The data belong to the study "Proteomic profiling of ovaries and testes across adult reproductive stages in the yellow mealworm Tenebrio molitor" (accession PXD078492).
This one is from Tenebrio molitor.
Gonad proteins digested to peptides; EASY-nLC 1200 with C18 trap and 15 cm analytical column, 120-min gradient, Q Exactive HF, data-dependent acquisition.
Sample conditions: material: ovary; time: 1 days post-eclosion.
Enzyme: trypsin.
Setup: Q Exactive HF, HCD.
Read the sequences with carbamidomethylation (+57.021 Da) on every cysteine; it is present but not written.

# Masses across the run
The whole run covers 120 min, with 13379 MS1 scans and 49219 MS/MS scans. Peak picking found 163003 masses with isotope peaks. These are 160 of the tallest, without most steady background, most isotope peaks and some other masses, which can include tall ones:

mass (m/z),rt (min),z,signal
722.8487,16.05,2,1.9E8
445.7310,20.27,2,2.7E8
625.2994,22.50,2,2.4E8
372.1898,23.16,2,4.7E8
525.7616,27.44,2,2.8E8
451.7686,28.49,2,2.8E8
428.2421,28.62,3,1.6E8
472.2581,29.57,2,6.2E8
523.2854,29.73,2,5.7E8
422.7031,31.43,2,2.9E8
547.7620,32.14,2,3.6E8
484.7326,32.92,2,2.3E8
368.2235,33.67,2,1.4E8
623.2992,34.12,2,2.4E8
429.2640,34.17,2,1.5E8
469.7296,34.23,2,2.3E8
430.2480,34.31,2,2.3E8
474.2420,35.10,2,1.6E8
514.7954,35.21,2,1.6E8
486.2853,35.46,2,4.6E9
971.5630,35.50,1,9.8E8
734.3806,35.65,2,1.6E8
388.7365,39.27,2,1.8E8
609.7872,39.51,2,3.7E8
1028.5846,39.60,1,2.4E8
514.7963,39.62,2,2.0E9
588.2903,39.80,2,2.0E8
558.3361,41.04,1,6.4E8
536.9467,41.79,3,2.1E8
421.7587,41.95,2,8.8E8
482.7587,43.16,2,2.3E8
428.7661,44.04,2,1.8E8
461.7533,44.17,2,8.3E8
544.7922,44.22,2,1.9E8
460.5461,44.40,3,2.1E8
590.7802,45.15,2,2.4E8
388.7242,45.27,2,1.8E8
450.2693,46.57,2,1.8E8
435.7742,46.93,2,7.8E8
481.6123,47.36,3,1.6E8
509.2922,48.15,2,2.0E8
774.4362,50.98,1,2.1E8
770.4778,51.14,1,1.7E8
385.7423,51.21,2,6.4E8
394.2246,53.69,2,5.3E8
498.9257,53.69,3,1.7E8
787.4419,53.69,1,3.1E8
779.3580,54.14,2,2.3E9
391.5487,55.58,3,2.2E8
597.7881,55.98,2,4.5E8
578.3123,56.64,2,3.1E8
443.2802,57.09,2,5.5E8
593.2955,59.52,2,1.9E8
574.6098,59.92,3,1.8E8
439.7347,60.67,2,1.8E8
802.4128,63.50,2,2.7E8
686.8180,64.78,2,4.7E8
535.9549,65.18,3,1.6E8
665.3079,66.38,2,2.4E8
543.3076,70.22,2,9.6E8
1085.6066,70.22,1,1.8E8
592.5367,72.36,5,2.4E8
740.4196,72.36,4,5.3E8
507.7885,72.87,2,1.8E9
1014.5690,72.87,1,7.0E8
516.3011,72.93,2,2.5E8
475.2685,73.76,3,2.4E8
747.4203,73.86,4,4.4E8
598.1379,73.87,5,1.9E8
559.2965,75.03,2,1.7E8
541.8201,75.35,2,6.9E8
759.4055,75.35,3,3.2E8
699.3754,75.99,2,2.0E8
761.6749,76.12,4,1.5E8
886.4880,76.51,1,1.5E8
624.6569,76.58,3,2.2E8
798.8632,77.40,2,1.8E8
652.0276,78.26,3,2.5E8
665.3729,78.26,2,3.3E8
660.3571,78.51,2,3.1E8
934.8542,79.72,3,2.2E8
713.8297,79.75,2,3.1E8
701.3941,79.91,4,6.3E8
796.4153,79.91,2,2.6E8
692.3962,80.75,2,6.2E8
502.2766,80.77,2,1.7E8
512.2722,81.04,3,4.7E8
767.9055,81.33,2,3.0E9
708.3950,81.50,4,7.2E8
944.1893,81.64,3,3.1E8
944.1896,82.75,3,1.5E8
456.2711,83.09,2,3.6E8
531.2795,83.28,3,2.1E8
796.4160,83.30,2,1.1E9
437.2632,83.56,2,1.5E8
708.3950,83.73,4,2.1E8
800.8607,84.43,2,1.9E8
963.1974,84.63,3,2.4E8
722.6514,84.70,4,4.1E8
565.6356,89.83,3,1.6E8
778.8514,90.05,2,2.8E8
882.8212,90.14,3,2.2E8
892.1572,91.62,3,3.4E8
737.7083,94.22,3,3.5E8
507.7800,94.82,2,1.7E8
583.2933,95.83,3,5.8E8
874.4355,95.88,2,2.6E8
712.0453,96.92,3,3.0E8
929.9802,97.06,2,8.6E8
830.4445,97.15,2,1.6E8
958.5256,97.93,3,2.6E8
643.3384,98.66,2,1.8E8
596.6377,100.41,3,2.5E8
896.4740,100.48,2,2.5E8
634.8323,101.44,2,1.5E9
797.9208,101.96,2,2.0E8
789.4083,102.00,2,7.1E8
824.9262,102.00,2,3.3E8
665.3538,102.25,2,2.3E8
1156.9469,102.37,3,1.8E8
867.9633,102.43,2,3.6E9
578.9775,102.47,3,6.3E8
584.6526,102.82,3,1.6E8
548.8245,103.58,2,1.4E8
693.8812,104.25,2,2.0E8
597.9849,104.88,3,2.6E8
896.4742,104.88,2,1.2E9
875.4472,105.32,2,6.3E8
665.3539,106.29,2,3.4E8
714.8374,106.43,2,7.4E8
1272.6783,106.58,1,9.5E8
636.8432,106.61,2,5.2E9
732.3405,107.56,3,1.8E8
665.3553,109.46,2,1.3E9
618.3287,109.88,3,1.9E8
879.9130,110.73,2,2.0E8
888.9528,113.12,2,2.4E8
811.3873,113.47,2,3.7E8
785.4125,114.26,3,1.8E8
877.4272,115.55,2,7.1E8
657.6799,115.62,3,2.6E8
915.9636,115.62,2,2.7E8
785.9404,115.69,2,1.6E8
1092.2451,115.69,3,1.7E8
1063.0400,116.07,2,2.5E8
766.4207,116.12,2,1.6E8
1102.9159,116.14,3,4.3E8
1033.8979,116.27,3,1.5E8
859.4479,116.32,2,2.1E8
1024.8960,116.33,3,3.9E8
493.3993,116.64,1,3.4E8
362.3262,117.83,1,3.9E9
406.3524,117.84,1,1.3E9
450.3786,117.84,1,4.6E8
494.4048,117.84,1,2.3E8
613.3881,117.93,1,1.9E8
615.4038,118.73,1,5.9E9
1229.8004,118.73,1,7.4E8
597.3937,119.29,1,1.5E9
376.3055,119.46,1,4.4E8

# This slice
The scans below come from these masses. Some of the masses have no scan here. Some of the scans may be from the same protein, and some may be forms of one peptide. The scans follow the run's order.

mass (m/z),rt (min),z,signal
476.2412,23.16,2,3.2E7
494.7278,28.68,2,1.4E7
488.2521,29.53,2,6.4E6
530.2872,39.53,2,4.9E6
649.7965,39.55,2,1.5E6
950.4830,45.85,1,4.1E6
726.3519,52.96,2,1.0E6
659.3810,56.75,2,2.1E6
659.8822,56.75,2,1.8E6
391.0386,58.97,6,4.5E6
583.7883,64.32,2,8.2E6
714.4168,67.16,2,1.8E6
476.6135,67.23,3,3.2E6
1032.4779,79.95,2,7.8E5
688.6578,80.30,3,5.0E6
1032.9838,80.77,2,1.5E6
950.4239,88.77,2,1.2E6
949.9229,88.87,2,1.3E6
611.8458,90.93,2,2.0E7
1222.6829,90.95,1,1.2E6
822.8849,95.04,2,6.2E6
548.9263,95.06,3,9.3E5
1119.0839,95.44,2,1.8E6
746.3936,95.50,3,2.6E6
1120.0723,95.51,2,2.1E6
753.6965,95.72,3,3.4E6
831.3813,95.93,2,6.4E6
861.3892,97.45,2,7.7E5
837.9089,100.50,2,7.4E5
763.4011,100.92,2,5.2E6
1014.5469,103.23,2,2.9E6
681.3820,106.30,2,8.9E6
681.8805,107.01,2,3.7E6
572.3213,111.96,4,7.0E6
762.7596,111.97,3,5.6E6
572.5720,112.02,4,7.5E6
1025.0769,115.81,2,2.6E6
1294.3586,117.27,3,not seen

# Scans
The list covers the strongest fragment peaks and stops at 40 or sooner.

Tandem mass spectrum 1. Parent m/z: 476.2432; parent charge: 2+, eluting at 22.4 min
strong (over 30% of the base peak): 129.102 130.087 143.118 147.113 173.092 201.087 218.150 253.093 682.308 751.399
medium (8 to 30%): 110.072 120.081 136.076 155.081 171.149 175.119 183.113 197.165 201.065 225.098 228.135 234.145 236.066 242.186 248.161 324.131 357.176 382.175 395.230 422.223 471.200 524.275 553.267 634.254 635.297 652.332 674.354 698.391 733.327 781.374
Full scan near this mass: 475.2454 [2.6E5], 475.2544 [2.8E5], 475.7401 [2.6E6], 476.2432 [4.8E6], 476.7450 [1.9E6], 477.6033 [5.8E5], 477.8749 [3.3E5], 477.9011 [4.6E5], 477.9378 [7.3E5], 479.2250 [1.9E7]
Top hit: DHAFYVAK selected as M+1
Reliability: 99%
Close rivals: none in contention
Peak assignments: 147.113 [y1] | 218.150 [y2] | 698.391 [y6] | 253.093 [b2] | 324.131 [b3] | 471.200 [b4] | 733.327 [b6] | 129.102 [y1-18] | 130.087 [y1-17] | 225.098 [a2] | 382.175 [internal AFY] | 110.072 [immonium H] | 120.081 [immonium F] | 136.076 [immonium Y]

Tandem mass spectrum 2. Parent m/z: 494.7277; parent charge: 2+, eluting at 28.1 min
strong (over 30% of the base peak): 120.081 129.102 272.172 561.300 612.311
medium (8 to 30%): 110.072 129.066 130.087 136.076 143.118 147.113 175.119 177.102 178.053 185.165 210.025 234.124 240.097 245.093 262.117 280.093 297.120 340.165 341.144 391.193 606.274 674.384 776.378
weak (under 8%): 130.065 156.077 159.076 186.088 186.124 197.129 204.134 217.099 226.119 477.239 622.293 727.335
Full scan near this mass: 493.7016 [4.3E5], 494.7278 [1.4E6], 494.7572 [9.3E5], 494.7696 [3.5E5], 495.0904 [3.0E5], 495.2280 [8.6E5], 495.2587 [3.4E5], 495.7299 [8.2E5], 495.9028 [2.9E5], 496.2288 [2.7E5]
Top hit: NFDPQDPR
Reliability: 95%
Close rivals: none in contention
Peak assignments: 175.119 [y1] | 272.172 [y2] | 612.311 [y5] | 727.335 [y6] | 262.117 [b2] | 245.093 [b2-17] | 234.124 [a2] | 341.144 [internal DPQ] | 120.081 [immonium F]

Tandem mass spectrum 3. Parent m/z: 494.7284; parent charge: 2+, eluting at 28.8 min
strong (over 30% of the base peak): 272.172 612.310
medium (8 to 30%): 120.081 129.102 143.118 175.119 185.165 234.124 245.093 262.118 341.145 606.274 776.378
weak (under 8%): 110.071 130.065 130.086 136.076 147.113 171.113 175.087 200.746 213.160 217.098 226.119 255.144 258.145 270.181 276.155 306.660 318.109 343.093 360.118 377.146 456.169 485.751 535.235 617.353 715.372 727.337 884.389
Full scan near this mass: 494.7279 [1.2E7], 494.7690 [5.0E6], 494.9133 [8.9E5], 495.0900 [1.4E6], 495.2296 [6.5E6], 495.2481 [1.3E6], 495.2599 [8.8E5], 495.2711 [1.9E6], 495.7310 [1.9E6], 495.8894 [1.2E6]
Same precursor as scan 2. The peaks in common include that scan's b2, y1, y2, y5 and y6.
Top hit: NFDPQDPR
Reliability: 98%
Close rivals: none in contention
Peak assignments: 175.119 [y1] | 272.172 [y2] | 612.310 [y5] | 306.660 [y5(2+)] | 727.337 [y6] | 262.118 [b2] | 377.146 [b3] | 255.144 [y2-17] | 245.093 [b2-17] | 360.118 [b3-17] | 234.124 [a2] | 226.119 [internal PQ] | 341.145 [internal DPQ] | 456.169 [internal DPQD] | 120.081 [immonium F]

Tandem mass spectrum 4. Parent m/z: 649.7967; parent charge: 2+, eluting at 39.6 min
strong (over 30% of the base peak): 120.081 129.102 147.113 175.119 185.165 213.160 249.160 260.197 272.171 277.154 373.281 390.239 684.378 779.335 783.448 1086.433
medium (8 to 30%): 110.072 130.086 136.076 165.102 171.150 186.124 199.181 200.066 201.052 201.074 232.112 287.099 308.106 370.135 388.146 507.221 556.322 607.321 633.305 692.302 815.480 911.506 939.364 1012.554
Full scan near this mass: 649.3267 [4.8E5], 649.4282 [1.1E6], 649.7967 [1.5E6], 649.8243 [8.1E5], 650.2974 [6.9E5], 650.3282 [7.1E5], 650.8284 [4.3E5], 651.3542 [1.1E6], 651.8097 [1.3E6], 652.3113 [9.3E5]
Top hit: LVFCSGQCAEK
Reliability: 98%
Close rivals: none in contention
Peak assignments: 147.113 [y1] | 507.221 [y4] | 692.302 [y6] | 779.335 [y7] | 939.364 [y8] | 1086.433 [y9] | 213.160 [b2] | 129.102 [y1-18] | 130.086 [y1-17] | 185.165 [a2] | 120.081 [immonium F]

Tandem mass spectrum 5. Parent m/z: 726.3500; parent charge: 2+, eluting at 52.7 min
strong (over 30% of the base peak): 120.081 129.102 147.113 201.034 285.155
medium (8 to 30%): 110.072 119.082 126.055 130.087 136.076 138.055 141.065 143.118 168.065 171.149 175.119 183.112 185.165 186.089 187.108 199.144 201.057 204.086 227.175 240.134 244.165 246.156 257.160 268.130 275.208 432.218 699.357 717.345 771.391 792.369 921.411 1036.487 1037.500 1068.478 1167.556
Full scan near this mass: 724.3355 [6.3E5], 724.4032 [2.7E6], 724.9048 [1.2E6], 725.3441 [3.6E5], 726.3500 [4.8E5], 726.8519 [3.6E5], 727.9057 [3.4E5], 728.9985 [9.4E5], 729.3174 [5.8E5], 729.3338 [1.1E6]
Top hit: QGVVFETCVNNGK
Reliability: 99%
Close rivals: none in contention
Peak assignments: 147.113 [y1] | 432.218 [y4] | 792.369 [y7] | 1068.478 [y9] | 1167.556 [y10] | 186.089 [b2] | 285.155 [b3] | 921.411 [b8] | 129.102 [y1-18] | 130.087 [y1-17] | 187.108 [y2-17] | 268.130 [b3-17] | 257.160 [a3] | 717.345 [p-18(2+)] | 120.081 [immonium F]

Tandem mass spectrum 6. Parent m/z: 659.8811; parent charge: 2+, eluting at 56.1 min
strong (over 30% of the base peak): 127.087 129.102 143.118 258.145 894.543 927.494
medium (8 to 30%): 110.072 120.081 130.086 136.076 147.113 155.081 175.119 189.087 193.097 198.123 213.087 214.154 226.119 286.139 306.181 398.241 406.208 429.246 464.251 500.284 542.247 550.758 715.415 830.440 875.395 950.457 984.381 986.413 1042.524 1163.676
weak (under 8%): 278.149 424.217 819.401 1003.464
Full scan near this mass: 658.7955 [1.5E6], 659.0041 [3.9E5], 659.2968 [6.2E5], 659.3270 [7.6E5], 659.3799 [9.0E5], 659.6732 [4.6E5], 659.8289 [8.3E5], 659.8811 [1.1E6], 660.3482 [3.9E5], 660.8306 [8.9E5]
Top hit: GPPTAPVVVAGPAGK selected as M+1
Reliability: 90%
Close rivals: none in contention
Peak assignments: 147.113 [y1] | 429.246 [y5] | 500.284 [y6] | 894.543 [y10] | 1163.676 [y13] | 155.081 [b2] | 424.217 [b5] | 129.102 [y1-18] | 130.086 [y1-17] | 258.145 [y3-17] | 406.208 [b5-18] | 127.087 [a2] | 226.119 [internal AGP] | 464.251 [internal PPTAP]

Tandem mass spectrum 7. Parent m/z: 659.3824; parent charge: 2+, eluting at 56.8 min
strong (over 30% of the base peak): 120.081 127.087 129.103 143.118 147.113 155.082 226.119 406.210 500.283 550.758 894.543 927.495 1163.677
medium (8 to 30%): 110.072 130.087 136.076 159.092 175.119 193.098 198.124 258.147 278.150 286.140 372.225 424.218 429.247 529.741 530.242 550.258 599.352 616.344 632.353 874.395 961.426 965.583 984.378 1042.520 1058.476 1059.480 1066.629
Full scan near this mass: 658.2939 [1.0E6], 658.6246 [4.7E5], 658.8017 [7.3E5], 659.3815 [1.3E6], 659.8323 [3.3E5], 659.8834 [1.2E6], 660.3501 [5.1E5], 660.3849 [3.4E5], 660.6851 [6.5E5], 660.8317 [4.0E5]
Top hit: GPPTAPVVVAGPAGK
Reliability: 99%
Close rivals: none in contention
Peak assignments: 147.113 [y1] | 372.225 [y4] | 429.247 [y5] | 500.283 [y6] | 599.352 [y7] | 894.543 [y10] | 965.583 [y11] | 1066.629 [y12] | 1163.677 [y13] | 155.082 [b2] | 424.218 [b5] | 129.103 [y1-18] | 130.087 [y1-17] | 258.147 [y3-17] | 406.210 [b5-18] | 127.087 [a2] | 226.119 [internal AGP]

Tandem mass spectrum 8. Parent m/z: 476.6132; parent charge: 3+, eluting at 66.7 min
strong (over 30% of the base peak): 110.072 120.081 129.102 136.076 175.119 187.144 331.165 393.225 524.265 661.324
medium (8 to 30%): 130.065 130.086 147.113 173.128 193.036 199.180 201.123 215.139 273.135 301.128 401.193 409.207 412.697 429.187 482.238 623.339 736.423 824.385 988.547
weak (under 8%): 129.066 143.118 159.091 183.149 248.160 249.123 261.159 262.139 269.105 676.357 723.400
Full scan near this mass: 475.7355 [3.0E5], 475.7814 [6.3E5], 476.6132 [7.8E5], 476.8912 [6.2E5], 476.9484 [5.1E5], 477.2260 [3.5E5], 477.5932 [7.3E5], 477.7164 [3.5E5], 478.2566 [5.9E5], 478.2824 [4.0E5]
Top hit: TPLKPAGQLIFDK
Reliability: 90%
Close rivals: none in contention
Peak assignments: 147.113 [y1] | 262.139 [y2] | 409.207 [y3] | 988.547 [y9] | 129.102 [y1-18] | 130.086 [y1-17] | 120.081 [immonium F]

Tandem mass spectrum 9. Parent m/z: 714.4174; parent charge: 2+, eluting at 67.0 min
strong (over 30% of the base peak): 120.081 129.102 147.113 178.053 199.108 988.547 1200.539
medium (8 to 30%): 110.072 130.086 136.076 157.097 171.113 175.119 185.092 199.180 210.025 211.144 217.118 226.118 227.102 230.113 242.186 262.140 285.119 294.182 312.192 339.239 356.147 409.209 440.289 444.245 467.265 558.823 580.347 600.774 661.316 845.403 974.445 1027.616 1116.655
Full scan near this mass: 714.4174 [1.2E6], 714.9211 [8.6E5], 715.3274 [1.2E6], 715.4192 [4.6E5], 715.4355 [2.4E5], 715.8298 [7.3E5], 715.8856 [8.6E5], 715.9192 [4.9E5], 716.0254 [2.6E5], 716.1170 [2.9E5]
Same neutral mass as scan 8, at another charge and at about the same time. The peaks in common include that scan's y1, y2, y3 and y9.
Top hit: TPLKPAGQLIFDK
Reliability: 99%
Close rivals: none in contention
Peak assignments: 147.113 [y1] | 262.140 [y2] | 409.209 [y3] | 988.547 [y9] | 558.823 [y10(2+)] | 199.108 [b2] | 312.192 [b3] | 440.289 [b4] | 129.102 [y1-18] | 130.086 [y1-17] | 294.182 [b3-18] | 171.113 [a2] | 226.118 [internal PAG] | 339.239 [internal PLK] | 467.265 [internal PAGQL] | 580.347 [internal PAGQLI] | 120.081 [immonium F]

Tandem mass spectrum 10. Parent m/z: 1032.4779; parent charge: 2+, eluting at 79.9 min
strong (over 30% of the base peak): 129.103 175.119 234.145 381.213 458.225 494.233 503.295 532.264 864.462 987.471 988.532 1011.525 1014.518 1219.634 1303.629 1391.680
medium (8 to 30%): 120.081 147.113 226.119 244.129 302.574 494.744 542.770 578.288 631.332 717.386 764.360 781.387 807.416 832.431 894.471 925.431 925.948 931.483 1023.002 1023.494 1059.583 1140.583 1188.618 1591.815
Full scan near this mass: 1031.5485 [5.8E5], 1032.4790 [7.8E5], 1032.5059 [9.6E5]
Top hit: VDKDSSEYEFGQNALFSK
Reliability: 99%
Close rivals: none in contention
Peak assignments: 147.113 [y1] | 234.145 [y2] | 381.213 [y3] | 864.462 [y8] | 1011.525 [y9] | 1303.629 [y11] | 925.431 [y16(2+)] | 458.225 [b4] | 129.103 [y1-18] | 120.081 [immonium F]

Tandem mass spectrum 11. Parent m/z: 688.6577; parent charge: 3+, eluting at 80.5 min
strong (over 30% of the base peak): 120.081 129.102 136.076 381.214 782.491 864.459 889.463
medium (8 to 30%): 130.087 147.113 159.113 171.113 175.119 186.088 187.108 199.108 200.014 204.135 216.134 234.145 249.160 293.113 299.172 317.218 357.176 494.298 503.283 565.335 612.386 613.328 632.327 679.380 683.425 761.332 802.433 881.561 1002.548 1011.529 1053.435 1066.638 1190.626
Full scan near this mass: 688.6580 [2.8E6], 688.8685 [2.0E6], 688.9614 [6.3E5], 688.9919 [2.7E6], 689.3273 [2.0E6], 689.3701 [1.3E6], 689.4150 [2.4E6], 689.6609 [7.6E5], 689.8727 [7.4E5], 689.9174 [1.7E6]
Same neutral mass as scan 10, in a different charge state. Shared peaks include that scan's y1, y2, y3, y8 and y9.
Top hit: VDKDSSEYEFGQNALFSK
Reliability: 99%
Close rivals: none in contention
Peak assignments: 147.113 [y1] | 234.145 [y2] | 381.214 [y3] | 494.298 [y4] | 565.335 [y5] | 679.380 [y6] | 864.459 [y8] | 1011.529 [y9] | 761.332 [b7] | 1053.435 [b9] | 129.102 [y1-18] | 130.087 [y1-17] | 216.134 [y2-18] | 187.108 [a2] | 186.088 [internal GQ] | 293.113 [internal EY] | 299.172 [internal NAL] | 120.081 [immonium F] | 136.076 [immonium Y]
Likely interfering peptide: TPLGQVVAAPVVAR (2+, m/z 689.41): 175.119 [y1] | 199.108 [b2] | 612.386 [y6] | 683.425 [y7] | 782.491 [y8] | 881.561 [y9] | 1066.638 [y11]

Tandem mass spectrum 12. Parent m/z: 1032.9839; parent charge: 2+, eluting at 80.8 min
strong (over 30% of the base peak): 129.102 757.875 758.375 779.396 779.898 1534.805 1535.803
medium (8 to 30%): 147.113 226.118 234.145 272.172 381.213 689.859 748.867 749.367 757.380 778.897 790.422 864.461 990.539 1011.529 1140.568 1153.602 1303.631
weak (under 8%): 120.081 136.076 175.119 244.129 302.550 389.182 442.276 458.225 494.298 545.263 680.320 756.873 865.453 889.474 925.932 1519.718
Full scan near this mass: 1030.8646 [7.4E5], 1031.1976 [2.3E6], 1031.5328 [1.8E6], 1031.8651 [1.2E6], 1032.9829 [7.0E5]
Top hit: VDKDSSEYEFGQNALFSK selected as M+1
Reliability: 99%
Close rivals: none in contention
Peak assignments: 147.113 [y1] | 234.145 [y2] | 381.213 [y3] | 494.298 [y4] | 864.461 [y8] | 1011.529 [y9] | 1140.568 [y10] | 1303.631 [y11] | 1519.718 [y13] | 458.225 [b4] | 129.102 [y1-18] | 120.081 [immonium F] | 136.076 [immonium Y]

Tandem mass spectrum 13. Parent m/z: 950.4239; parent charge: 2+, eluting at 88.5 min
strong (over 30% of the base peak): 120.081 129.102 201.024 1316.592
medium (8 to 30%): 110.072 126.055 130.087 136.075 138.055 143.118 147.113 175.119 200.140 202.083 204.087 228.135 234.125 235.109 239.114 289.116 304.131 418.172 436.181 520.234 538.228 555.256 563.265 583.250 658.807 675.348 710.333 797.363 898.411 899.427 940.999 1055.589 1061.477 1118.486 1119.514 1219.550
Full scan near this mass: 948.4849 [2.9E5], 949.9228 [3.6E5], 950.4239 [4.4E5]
Top hit: FSSNFPTGYTSFCQQK selected as M+1
Reliability: 99%
Close rivals: none in contention
Peak assignments: 147.113 [y1] | 563.265 [y4] | 710.333 [y5] | 797.363 [y6] | 898.411 [y7] | 1061.477 [y8] | 1118.486 [y9] | 1219.550 [y10] | 1316.592 [y11] | 658.807 [y11(2+)] | 235.109 [b2] | 436.181 [b4] | 583.250 [b5] | 129.102 [y1-18] | 130.087 [y1-17] | 304.131 [b3-18] | 418.172 [b4-18] | 555.256 [a5] | 202.083 [internal SN] | 289.116 [internal SSN] | 120.081 [immonium F] | 136.075 [immonium Y]

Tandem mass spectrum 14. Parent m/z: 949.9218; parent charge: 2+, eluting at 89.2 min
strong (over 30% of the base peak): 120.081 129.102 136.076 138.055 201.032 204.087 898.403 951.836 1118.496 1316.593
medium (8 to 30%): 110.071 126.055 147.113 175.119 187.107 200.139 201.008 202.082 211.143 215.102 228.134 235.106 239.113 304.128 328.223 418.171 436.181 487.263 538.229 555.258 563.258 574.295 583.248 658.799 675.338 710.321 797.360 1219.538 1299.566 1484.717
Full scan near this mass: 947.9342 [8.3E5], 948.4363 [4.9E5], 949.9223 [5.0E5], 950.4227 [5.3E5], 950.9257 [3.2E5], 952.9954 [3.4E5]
Top hit: FSSNFPTGYTSFCQQK
Reliability: 99%
Close rivals: none in contention
Peak assignments: 147.113 [y1] | 563.258 [y4] | 710.321 [y5] | 797.360 [y6] | 898.403 [y7] | 1118.496 [y9] | 1219.538 [y10] | 1316.593 [y11] | 658.799 [y11(2+)] | 235.106 [b2] | 436.181 [b4] | 583.248 [b5] | 129.102 [y1-18] | 1299.566 [y11-17] | 304.128 [b3-18] | 418.171 [b4-18] | 555.258 [a5] | 202.082 [internal SN] | 120.081 [immonium F] | 136.076 [immonium Y]

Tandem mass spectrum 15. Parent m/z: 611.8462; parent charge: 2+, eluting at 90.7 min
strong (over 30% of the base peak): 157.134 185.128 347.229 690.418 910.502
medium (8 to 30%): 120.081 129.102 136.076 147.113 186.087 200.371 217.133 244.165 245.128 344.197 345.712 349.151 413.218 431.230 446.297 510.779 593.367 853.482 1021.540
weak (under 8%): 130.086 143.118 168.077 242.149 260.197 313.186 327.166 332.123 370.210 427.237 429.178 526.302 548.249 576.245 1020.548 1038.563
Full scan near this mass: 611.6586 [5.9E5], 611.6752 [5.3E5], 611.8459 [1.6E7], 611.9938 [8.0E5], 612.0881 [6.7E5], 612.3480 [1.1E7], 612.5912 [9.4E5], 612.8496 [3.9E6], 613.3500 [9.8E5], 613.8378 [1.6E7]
Top hit: AIQGYPFVSLK
Reliability: 99%
Close rivals: none in contention
Peak assignments: 147.113 [y1] | 260.197 [y2] | 347.229 [y3] | 446.297 [y4] | 593.367 [y5] | 690.418 [y6] | 345.712 [y6(2+)] | 853.482 [y7] | 910.502 [y8] | 1038.563 [y9] | 185.128 [b2] | 313.186 [b3] | 370.210 [b4] | 129.102 [y1-18] | 130.086 [y1-17] | 1020.548 [y9-18] | 1021.540 [y9-17] | 510.779 [y9-18(2+)] | 157.134 [a2] | 186.087 [internal QG] | 217.133 [internal PF-28] | 242.149 [internal IQ] | 245.128 [internal PF] | 344.197 [internal PFV] | 349.151 [internal QGY] | 431.230 [internal PFVS] | 120.081 [immonium F] | 136.076 [immonium Y]

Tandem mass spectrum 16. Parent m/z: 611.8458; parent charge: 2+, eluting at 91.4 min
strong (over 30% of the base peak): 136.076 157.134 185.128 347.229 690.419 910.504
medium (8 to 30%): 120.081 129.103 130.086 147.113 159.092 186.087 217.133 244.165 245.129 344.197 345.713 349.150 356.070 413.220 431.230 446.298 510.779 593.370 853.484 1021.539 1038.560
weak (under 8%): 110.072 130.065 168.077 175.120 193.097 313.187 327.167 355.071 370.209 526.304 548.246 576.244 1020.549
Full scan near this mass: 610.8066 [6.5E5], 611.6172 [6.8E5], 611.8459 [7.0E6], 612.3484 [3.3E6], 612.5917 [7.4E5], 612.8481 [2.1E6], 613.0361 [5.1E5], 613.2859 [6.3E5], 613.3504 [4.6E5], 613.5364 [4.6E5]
The same precursor as scan 15. Recurring here: scan 15's y3, y4, y5, y6, y6(2+), y7, y8 and y9.
Top hit: AIQGYPFVSLK
Reliability: 99%
Close rivals: none in contention
Peak assignments: 147.113 [y1] | 347.229 [y3] | 446.298 [y4] | 593.370 [y5] | 690.419 [y6] | 345.713 [y6(2+)] | 853.484 [y7] | 910.504 [y8] | 1038.560 [y9] | 185.128 [b2] | 313.187 [b3] | 370.209 [b4] | 129.103 [y1-18] | 130.086 [y1-17] | 1020.549 [y9-18] | 1021.539 [y9-17] | 510.779 [y9-18(2+)] | 157.134 [a2] | 186.087 [internal QG] | 217.133 [internal PF-28] | 245.129 [internal PF] | 344.197 [internal PFV] | 349.150 [internal QGY] | 431.230 [internal PFVS] | 120.081 [immonium F] | 136.076 [immonium Y]

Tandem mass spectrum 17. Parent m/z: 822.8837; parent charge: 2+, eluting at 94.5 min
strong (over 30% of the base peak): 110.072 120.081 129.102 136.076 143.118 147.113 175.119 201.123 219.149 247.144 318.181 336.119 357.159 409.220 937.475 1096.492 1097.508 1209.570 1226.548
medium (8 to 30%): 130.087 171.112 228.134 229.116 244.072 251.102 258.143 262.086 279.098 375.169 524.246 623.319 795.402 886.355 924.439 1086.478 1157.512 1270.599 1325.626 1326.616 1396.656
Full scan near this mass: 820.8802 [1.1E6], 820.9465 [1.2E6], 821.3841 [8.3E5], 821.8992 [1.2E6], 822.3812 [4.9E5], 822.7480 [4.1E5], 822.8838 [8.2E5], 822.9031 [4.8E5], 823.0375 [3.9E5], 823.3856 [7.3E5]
Top hit: CTILASLAESEYCK
Reliability: 90%
Close rivals: none in contention
Peak assignments: 147.113 [y1] | 886.355 [y7] | 1086.478 [y9] | 1157.512 [y10] | 1270.599 [y11] | 262.086 [b2] | 375.169 [b3] | 129.102 [y1-18] | 130.087 [y1-17] | 244.072 [b2-18] | 357.159 [b3-18] | 136.076 [immonium Y]

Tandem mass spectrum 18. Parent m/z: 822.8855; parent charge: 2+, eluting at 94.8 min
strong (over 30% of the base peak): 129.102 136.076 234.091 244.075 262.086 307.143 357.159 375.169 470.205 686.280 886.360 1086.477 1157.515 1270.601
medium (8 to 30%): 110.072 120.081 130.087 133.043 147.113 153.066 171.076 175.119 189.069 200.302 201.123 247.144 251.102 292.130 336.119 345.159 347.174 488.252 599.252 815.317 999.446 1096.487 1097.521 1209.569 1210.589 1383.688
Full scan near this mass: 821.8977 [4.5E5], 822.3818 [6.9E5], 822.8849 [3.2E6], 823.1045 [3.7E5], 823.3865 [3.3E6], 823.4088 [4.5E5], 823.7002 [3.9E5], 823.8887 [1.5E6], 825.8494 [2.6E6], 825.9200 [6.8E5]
Same precursor as scan 17 and at about the same time. Shared peaks include scan 17's b2, b3, y1, y7, y9, y10 and y11.
Top hit: CTILASLAESEYCK
Reliability: 99%
Close rivals: none in contention
Peak assignments: 147.113 [y1] | 307.143 [y2] | 470.205 [y3] | 599.252 [y4] | 686.280 [y5] | 815.317 [y6] | 886.360 [y7] | 999.446 [y8] | 1086.477 [y9] | 1157.515 [y10] | 1270.601 [y11] | 1383.688 [y12] | 262.086 [b2] | 375.169 [b3] | 488.252 [b4] | 129.102 [y1-18] | 130.087 [y1-17] | 244.075 [b2-18] | 357.159 [b3-18] | 133.043 [a1] | 234.091 [a2] | 347.174 [a3] | 201.123 [internal SL] | 136.076 [immonium Y]

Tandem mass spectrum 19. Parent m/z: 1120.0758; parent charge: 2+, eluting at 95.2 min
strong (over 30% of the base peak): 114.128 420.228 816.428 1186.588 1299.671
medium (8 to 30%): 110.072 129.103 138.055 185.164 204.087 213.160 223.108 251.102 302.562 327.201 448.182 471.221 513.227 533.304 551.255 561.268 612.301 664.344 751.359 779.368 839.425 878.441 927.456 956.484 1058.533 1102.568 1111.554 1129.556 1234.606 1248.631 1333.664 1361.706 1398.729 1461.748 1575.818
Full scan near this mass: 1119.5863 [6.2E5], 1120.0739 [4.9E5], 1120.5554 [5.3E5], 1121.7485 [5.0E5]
Top hit: IVNPETGQ[Deamidated]VLGANQPGEICLK selected as M+1
Reliability: 75%
Close rivals: IVNPETGQVLGANQPGEICLK selected as M+2 - 10%; something unlisted - 15%
Peak assignments for the leading candidate: 420.228 [y3] | 533.304 [y4] | 816.428 [y7] | 1058.533 [y9] | 1129.556 [y10] | 1186.588 [y11] | 1299.671 [y12] | 1398.729 [y13] | 956.484 [y18(2+)] | 213.160 [b2] | 327.201 [b3] | 129.103 [y1-18] | 927.456 [y8-17] | 1111.554 [y10-18] | 185.164 [a2]

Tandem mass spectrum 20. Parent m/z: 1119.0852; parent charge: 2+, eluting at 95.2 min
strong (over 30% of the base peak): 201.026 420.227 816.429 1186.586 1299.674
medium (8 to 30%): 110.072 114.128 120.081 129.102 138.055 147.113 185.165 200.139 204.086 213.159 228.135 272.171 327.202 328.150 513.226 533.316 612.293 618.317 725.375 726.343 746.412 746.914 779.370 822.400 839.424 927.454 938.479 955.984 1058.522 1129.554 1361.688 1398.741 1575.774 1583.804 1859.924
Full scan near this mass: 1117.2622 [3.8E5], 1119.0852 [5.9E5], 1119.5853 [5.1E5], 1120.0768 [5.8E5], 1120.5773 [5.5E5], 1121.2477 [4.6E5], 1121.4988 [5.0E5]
Top hit: IVNPETGQVLGANQPGEICLK
Reliability: 99%
Close rivals: none in contention
Peak assignments: 147.113 [y1] | 420.227 [y3] | 533.316 [y4] | 816.429 [y7] | 1058.522 [y9] | 1129.554 [y10] | 1186.586 [y11] | 1299.674 [y12] | 1398.741 [y13] | 1583.804 [y15] | 955.984 [y18(2+)] | 213.159 [b2] | 327.202 [b3] | 839.424 [b8] | 938.479 [b9] | 129.102 [y1-18] | 927.454 [y8-17] | 822.400 [b8-17] | 185.165 [a2] | 200.139 [internal QV-28] | 228.135 [internal QV] | 328.150 [internal PET] | 513.226 [internal PETGQ] | 612.293 [internal PETGQV]

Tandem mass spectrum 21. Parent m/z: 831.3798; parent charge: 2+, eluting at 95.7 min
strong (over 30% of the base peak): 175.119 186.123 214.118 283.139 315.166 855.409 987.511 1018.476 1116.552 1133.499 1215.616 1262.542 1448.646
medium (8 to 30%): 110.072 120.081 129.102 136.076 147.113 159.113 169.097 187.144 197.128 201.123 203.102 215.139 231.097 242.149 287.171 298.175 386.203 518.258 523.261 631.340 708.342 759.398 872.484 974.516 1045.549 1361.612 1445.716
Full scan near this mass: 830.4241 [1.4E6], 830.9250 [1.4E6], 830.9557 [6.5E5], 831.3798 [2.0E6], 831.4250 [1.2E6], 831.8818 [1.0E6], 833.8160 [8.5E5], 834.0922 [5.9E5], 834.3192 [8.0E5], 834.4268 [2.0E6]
Top hit: NVSVEDYFNAYNAR
Reliability: 99%
Close rivals: none in contention
Peak assignments: 175.119 [y1] | 523.261 [y4] | 708.342 [y6] | 855.409 [y7] | 1018.476 [y8] | 1133.499 [y9] | 1262.542 [y10] | 1361.612 [y11] | 1448.646 [y12] | 214.118 [b2] | 283.139 [b3-18] | 186.123 [a2] | 120.081 [immonium F] | 136.076 [immonium Y]
Likely interfering peptide: LTTEVEDLQIEVDR (2+, m/z 830.43): 215.139 [b2] | 518.258 [y4] | 631.340 [y5] | 759.398 [y6] | 872.484 [y7] | 987.511 [y8] | 1116.552 [y9] | 1215.616 [y10] | 1445.716 [y12]

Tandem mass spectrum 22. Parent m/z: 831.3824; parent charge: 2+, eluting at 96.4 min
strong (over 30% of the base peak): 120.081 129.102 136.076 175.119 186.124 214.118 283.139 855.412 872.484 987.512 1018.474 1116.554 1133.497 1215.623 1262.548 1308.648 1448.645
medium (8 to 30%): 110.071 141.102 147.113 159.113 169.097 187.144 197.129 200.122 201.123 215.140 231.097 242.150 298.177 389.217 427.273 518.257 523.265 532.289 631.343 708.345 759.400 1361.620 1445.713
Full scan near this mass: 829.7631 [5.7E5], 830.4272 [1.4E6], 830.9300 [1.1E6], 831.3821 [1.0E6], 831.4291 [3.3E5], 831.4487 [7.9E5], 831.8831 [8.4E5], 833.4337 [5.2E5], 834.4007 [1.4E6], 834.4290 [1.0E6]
Same precursor as scan 21. Shared peaks include scan 21's y4, y6, y7, y8, y9, y10, y11 and y12.
Top hit: NVSVEDYFNAYNAR
Reliability: 99%
Close rivals: none in contention
Peak assignments: 175.119 [y1] | 523.265 [y4] | 708.345 [y6] | 855.412 [y7] | 1018.474 [y8] | 1133.497 [y9] | 1262.548 [y10] | 1361.620 [y11] | 1448.645 [y12] | 214.118 [b2] | 283.139 [b3-18] | 186.124 [a2] | 120.081 [immonium F] | 136.076 [immonium Y]
Likely interfering peptide: LTTEVEDLQIEVDR (2+, m/z 830.43): 215.140 [b2] | 389.217 [y3] | 518.257 [y4] | 631.343 [y5] | 759.400 [y6] | 872.484 [y7] | 987.512 [y8] | 1116.554 [y9] | 1215.623 [y10] | 1445.713 [y12]

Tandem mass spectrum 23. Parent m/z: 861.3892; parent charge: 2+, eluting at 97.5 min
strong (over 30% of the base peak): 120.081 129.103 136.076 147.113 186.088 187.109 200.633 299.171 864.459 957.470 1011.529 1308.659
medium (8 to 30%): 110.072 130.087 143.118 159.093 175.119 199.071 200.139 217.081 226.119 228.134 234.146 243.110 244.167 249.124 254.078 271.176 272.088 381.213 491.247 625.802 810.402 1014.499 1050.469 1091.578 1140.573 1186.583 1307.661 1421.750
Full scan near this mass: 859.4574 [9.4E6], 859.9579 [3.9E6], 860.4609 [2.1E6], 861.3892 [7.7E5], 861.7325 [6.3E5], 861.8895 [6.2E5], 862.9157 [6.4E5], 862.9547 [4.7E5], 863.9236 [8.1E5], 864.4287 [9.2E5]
Compared with scan 10, this peptide measures about 342.18 Da lighter. Shared peaks include scan 10's y1, y2, y3, y8 and y9.
Top hit: DSSEYEFGQNALFSK
Reliability: 90%
Close rivals: none in contention
Peak assignments: 147.113 [y1] | 234.146 [y2] | 381.213 [y3] | 864.459 [y8] | 1011.529 [y9] | 1140.573 [y10] | 129.103 [y1-18] | 130.087 [y1-17] | 272.088 [b3-18] | 299.171 [internal NAL] | 120.081 [immonium F] | 136.076 [immonium Y]

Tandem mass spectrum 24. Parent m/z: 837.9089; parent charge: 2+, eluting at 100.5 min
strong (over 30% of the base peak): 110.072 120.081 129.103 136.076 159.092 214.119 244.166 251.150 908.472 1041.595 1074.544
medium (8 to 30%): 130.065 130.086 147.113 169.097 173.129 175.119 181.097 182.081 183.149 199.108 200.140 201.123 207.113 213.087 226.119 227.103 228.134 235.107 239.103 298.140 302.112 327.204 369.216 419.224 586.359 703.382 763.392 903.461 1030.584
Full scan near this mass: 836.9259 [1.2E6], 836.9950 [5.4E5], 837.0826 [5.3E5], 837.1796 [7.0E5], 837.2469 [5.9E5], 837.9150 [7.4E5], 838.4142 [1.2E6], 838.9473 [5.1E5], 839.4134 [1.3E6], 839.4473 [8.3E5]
Top hit: WDTCAPEAVLLASGGK
Reliability: 65%
Close rivals: something unlisted - 35%
Peak assignments: 147.113 [y1] | 419.224 [y5] | 1041.595 [y11] | 302.112 [b2] | 129.103 [y1-18] | 130.086 [y1-17] | 159.092 [immonium W]

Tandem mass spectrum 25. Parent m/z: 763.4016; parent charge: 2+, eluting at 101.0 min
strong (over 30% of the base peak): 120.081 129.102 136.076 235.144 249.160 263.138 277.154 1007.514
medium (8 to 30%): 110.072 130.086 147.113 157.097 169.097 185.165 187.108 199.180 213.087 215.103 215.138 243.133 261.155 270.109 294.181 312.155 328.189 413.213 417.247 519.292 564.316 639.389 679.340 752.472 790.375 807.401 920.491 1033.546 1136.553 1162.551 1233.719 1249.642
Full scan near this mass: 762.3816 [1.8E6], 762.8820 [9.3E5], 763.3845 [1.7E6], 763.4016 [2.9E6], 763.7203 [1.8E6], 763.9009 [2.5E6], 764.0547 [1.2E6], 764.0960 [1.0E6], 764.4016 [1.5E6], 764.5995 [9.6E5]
Top hit: LYLESIQDFGVNK
Reliability: 99%
Close rivals: none in contention
Peak assignments: 147.113 [y1] | 261.155 [y2] | 417.247 [y4] | 564.316 [y5] | 679.340 [y6] | 807.401 [y7] | 920.491 [y8] | 1007.514 [y9] | 1136.553 [y10] | 1249.642 [y11] | 277.154 [b2] | 129.102 [y1-18] | 130.086 [y1-17] | 790.375 [y7-17] | 249.160 [a2] | 157.097 [internal GV] | 215.138 [internal LE-28] | 243.133 [internal LE] | 120.081 [immonium F] | 136.076 [immonium Y]

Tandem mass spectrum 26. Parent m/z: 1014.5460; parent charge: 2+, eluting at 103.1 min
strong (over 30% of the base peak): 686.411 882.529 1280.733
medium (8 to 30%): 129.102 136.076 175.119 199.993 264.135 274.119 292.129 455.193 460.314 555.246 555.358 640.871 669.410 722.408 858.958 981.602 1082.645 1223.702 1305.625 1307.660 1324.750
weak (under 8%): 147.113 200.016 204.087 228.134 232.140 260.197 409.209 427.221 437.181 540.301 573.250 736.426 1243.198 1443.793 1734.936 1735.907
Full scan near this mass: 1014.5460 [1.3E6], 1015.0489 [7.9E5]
Top hit: LDSSSTLTNQVPVPESILK
Reliability: 90%
Close rivals: none in contention
Peak assignments: 147.113 [y1] | 260.197 [y2] | 460.314 [y4] | 686.411 [y6] | 882.529 [y8] | 981.602 [y9] | 1223.702 [y11] | 1324.750 [y12] | 129.102 [y1-18] | 573.250 [b6-18] | 228.134 [internal QV] | 427.221 [internal PESI] | 540.301 [internal PESIL]

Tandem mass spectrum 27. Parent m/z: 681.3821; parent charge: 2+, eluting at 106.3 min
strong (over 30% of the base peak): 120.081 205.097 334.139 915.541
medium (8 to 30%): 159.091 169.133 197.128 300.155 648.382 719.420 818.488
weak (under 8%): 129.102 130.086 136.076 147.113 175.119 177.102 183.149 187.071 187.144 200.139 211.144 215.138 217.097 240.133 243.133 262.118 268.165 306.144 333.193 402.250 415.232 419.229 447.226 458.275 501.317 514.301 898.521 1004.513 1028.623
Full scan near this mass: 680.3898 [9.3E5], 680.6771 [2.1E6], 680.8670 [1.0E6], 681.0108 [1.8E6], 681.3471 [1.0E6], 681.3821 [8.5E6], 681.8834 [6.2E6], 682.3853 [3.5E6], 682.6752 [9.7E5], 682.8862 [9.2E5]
Top hit: FGELPVAFVVQR
Reliability: 99%
Close rivals: none in contention
Peak assignments: 175.119 [y1] | 402.250 [y3] | 501.317 [y4] | 648.382 [y5] | 719.420 [y6] | 818.488 [y7] | 915.541 [y8] | 458.275 [y8(2+)] | 1028.623 [y9] | 205.097 [b2] | 334.139 [b3] | 447.226 [b4] | 898.521 [y8-17] | 177.102 [a2] | 306.144 [a3] | 419.229 [a4] | 169.133 [internal PV-28] | 183.149 [internal LP-28] | 187.071 [internal GE] | 197.128 [internal PV] | 211.144 [internal LP] | 215.138 [internal EL-28] | 243.133 [internal EL] | 268.165 [internal PVA] | 300.155 [internal GEL] | 415.232 [internal PVAF] | 514.301 [internal PVAFV] | 120.081 [immonium F]

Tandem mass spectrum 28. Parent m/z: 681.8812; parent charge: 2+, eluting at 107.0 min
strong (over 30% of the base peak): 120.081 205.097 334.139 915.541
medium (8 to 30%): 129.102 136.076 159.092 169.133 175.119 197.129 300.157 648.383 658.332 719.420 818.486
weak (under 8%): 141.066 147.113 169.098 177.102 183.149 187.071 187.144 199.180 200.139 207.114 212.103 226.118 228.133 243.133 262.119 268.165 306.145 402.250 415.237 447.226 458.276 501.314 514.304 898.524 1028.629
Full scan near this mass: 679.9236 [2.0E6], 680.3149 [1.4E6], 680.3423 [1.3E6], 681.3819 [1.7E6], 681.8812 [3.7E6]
Top hit: FGELPVAFVVQR selected as M+1
Reliability: 99%
Close rivals: none in contention
Peak assignments: 175.119 [y1] | 402.250 [y3] | 501.314 [y4] | 648.383 [y5] | 719.420 [y6] | 818.486 [y7] | 915.541 [y8] | 458.276 [y8(2+)] | 1028.629 [y9] | 205.097 [b2] | 334.139 [b3] | 447.226 [b4] | 177.102 [a2] | 306.145 [a3] | 169.133 [internal PV-28] | 187.071 [internal GE] | 197.129 [internal PV] | 200.139 [internal VQ-28] | 228.133 [internal VQ] | 243.133 [internal EL] | 268.165 [internal PVA] | 300.157 [internal GEL] | 415.237 [internal PVAF] | 514.304 [internal PVAFV] | 120.081 [immonium F]

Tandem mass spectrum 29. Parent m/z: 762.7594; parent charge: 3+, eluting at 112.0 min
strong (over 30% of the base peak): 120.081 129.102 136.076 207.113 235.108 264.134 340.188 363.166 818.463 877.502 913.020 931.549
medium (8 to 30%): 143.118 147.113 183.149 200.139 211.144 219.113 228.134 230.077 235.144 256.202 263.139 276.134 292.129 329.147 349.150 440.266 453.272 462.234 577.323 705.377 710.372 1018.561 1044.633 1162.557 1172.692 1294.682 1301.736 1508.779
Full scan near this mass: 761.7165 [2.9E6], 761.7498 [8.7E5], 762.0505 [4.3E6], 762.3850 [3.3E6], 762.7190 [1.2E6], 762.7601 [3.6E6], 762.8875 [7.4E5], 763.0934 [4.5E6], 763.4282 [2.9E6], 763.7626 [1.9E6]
Top hit: SFQVAPLEIEQILLQHHGVK
Reliability: 99%
Close rivals: none in contention
Peak assignments: 147.113 [y1] | 440.266 [y4] | 577.323 [y5] | 705.377 [y6] | 818.463 [y7] | 931.549 [y8] | 1044.633 [y9] | 1172.692 [y10] | 1301.736 [y11] | 877.502 [y15(2+)] | 913.020 [y16(2+)] | 235.108 [b2] | 363.166 [b3] | 462.234 [b4] | 129.102 [y1-18] | 207.113 [a2] | 183.149 [internal PL-28] | 200.139 [internal QV-28] | 211.144 [internal PL] | 228.134 [internal QV] | 276.134 [internal FQ] | 340.188 [internal PLE] | 453.272 [internal PLEI] | 710.372 [internal PLEIEQ] | 120.081 [immonium F]

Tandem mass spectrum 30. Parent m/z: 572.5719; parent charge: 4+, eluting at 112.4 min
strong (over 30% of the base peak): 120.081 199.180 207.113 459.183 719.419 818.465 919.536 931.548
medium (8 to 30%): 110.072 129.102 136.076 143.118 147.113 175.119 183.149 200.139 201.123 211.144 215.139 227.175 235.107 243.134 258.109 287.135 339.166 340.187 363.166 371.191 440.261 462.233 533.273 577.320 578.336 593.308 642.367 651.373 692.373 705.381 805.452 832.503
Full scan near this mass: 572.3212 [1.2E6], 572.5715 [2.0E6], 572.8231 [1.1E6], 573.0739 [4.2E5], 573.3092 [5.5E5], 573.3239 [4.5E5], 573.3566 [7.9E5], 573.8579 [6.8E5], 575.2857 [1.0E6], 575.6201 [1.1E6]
Top hit: SFQVAPLEIEQILLQHHGVK selected as M+1
Reliability: 99%
Close rivals: none in contention
Peak assignments: 147.113 [y1] | 440.261 [y4] | 577.320 [y5] | 705.381 [y6] | 818.465 [y7] | 931.548 [y8] | 651.373 [y11(2+)] | 235.107 [b2] | 363.166 [b3] | 462.233 [b4] | 533.273 [b5] | 129.102 [y1-18] | 578.336 [y10-17(2+)] | 642.367 [y11-18(2+)] | 207.113 [a2] | 183.149 [internal PL-28] | 199.180 [internal IL-28] | 211.144 [internal PL] | 215.139 [internal LE-28] | 227.175 [internal IL] | 243.134 [internal LE] | 258.109 [internal EQ] | 340.187 [internal PLE] | 371.191 [internal IEQ] | 110.072 [immonium H] | 120.081 [immonium F]

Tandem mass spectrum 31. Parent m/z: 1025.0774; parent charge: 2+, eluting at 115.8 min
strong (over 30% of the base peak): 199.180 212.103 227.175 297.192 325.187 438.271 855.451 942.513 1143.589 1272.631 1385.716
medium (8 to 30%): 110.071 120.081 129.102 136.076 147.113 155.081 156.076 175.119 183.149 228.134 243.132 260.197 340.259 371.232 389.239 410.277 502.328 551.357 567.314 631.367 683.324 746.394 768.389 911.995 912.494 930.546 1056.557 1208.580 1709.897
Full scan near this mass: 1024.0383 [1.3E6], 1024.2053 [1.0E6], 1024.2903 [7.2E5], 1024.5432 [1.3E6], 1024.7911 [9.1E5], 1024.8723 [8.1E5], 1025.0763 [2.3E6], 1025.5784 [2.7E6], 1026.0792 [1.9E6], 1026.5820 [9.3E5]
Top hit: LILPGGIIESNPVDEIELK
Reliability: 99%
Close rivals: none in contention
Peak assignments: 147.113 [y1] | 260.197 [y2] | 389.239 [y3] | 502.328 [y4] | 631.367 [y5] | 746.394 [y6] | 942.513 [y8] | 1056.557 [y9] | 1143.589 [y10] | 1272.631 [y11] | 1385.716 [y12] | 1709.897 [y16] | 855.451 [y16(2+)] | 911.995 [y17(2+)] | 227.175 [b2] | 340.259 [b3] | 551.357 [b6] | 129.102 [y1-18] | 371.232 [y3-18] | 199.180 [a2] | 155.081 [internal PG] | 212.103 [internal NP] | 228.134 [internal GGI] | 243.132 [internal IE] | 325.187 [internal LPGG] | 438.271 [internal PGGII] | 567.314 [internal PGGIIE] | 683.324 [internal PVDEIE] | 912.494 [y17(2+) iso1]

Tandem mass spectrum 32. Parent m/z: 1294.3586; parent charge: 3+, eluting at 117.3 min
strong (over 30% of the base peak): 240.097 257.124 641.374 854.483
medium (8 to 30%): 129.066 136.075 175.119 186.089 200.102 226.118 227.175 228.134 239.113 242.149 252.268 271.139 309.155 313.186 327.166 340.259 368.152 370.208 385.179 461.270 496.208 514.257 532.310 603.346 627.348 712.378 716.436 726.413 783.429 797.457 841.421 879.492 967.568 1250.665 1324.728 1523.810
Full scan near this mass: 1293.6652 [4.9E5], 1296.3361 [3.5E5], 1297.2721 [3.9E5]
Top hit: LIIVPSLGNFLATSPLVDDYDLSSVEELYLAAGGLSK selected as M+1
Reliability: 90%
Close rivals: none in contention
Peak assignments: 461.270 [y5] | 532.310 [y6] | 603.346 [y7] | 716.436 [y8] | 879.492 [y9] | 1250.665 [y12] | 1523.810 [y15] | 227.175 [b2] | 340.259 [b3] | 186.089 [internal AGG] | 200.102 [internal AAG] | 228.134 [internal GGL] | 257.124 [internal AAGG] | 313.186 [internal LAAG] | 136.075 [immonium Y]

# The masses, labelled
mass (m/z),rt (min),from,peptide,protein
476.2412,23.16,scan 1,DHAFYVAK selected as M+1,CREG-like beta-barrel domain-containing protein (A0A8J6H6S5)
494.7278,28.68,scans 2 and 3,NFDPQDPR,CREG-like beta-barrel domain-containing protein (A0A8J6H6S5)
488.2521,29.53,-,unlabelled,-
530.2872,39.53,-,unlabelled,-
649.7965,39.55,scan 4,LVFCSGQCAEK,Uncharacterized protein (A0A8J6HAR9)
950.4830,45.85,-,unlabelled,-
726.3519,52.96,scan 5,QGVVFETCVNNGK,Spz1b
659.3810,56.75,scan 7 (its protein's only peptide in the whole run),GPPTAPVVVAGPAGK,ACP17 (rests on one peptide)
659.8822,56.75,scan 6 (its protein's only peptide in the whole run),GPPTAPVVVAGPAGK selected as M+1,ACP17 (rests on one peptide)
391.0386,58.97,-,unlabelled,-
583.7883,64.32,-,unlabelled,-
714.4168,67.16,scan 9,TPLKPAGQLIFDK,Uncharacterized protein (A0A8J6HAR9)
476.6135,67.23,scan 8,TPLKPAGQLIFDK,Uncharacterized protein (A0A8J6HAR9)
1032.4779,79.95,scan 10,VDKDSSEYEFGQNALFSK,CREG-like beta-barrel domain-containing protein (A0A8J6H6S5)
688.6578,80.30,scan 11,VDKDSSEYEFGQNALFSK,CREG-like beta-barrel domain-containing protein (A0A8J6H6S5)
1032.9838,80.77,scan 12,VDKDSSEYEFGQNALFSK selected as M+1,CREG-like beta-barrel domain-containing protein (A0A8J6H6S5)
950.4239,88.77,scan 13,FSSNFPTGYTSFCQQK selected as M+1,Spz1b
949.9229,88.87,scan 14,FSSNFPTGYTSFCQQK,Spz1b
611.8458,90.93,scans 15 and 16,AIQGYPFVSLK,CREG-like beta-barrel domain-containing protein (A0A8J6H6S5)
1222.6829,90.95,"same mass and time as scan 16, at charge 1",AIQGYPFVSLK,CREG-like beta-barrel domain-containing protein (A0A8J6H6S5)
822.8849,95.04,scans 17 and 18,CTILASLAESEYCK,CREG-like beta-barrel domain-containing protein (A0A8J6H6S5)
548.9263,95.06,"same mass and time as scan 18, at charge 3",CTILASLAESEYCK,CREG-like beta-barrel domain-containing protein (A0A8J6H6S5)
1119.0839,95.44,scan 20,IVNPETGQVLGANQPGEICLK,Uncharacterized protein (A0A8J6HAR9)
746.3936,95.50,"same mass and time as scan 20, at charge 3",IVNPETGQVLGANQPGEICLK,Uncharacterized protein (A0A8J6HAR9)
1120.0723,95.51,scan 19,IVNPETGQ[Deamidated]VLGANQPGEICLK selected as M+1 (uncertain),Uncharacterized protein (A0A8J6HAR9)
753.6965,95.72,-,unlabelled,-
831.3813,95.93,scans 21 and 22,NVSVEDYFNAYNAR,CREG-like beta-barrel domain-containing protein (A0A8J6H6S5)
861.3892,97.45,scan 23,DSSEYEFGQNALFSK,CREG-like beta-barrel domain-containing protein (A0A8J6H6S5)
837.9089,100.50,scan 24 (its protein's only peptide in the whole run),WDTCAPEAVLLASGGK (uncertain),"3'(2'),5'-bisphosphate nucleotidase 1 (A0A8J6H871), if the peptide is right (rests on one peptide)"
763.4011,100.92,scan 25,LYLESIQDFGVNK,Uncharacterized protein (A0A8J6HAR9)
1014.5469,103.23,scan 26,LDSSSTLTNQVPVPESILK,Uncharacterized protein (A0A8J6HIM1)
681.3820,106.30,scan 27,FGELPVAFVVQR,Uncharacterized protein (A0A8J6HAR9)
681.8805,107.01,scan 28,FGELPVAFVVQR selected as M+1,Uncharacterized protein (A0A8J6HAR9)
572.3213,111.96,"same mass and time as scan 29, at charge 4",SFQVAPLEIEQILLQHHGVK,Uncharacterized protein (A0A8J6HAR9)
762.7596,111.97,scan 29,SFQVAPLEIEQILLQHHGVK,Uncharacterized protein (A0A8J6HAR9)
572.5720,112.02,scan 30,SFQVAPLEIEQILLQHHGVK selected as M+1,Uncharacterized protein (A0A8J6HAR9)
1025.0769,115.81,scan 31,LILPGGIIESNPVDEIELK,Uncharacterized protein (A0A8J6HIM1)
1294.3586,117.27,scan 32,LIIVPSLGNFLATSPLVDDYDLSSVEELYLAAGGLSK selected as M+1,Uncharacterized protein (A0A8J6HAR9)

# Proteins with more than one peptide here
- Scans 1, 2, 3, 10, 11, 12, 15, 16, 17, 18, 21, 22 and 23: 7 peptides of CREG-like beta-barrel domain-containing protein (GEV33_013651, A0A8J6H6S5). These scans cover residues 60-70, 104-117, 120-127, 140-157, 167-174 and 191-204 of its 220 residues.
- Scans 4, 8, 9, 19, 20, 25, 27, 28, 29, 30 and 32: 7 peptides of Uncharacterized protein (GEV33_011694, A0A8J6HAR9). These scans cover residues 15-27, 122-132, 261-310, 362-382, 434-453 and 465-476 of its 847 residues.
- Scans 5, 13 and 14: 2 peptides of Spatzle isoform 1b (Spz1b, A0A8F9WKV6). These scans cover residues 169-181 and 184-199 of its 233 residues.
- Scans 26 and 31: 2 peptides of Uncharacterized protein (GEV33_007466, A0A8J6HIM1). These scans cover residues 28-46 and 82-100 of its 1885 residues.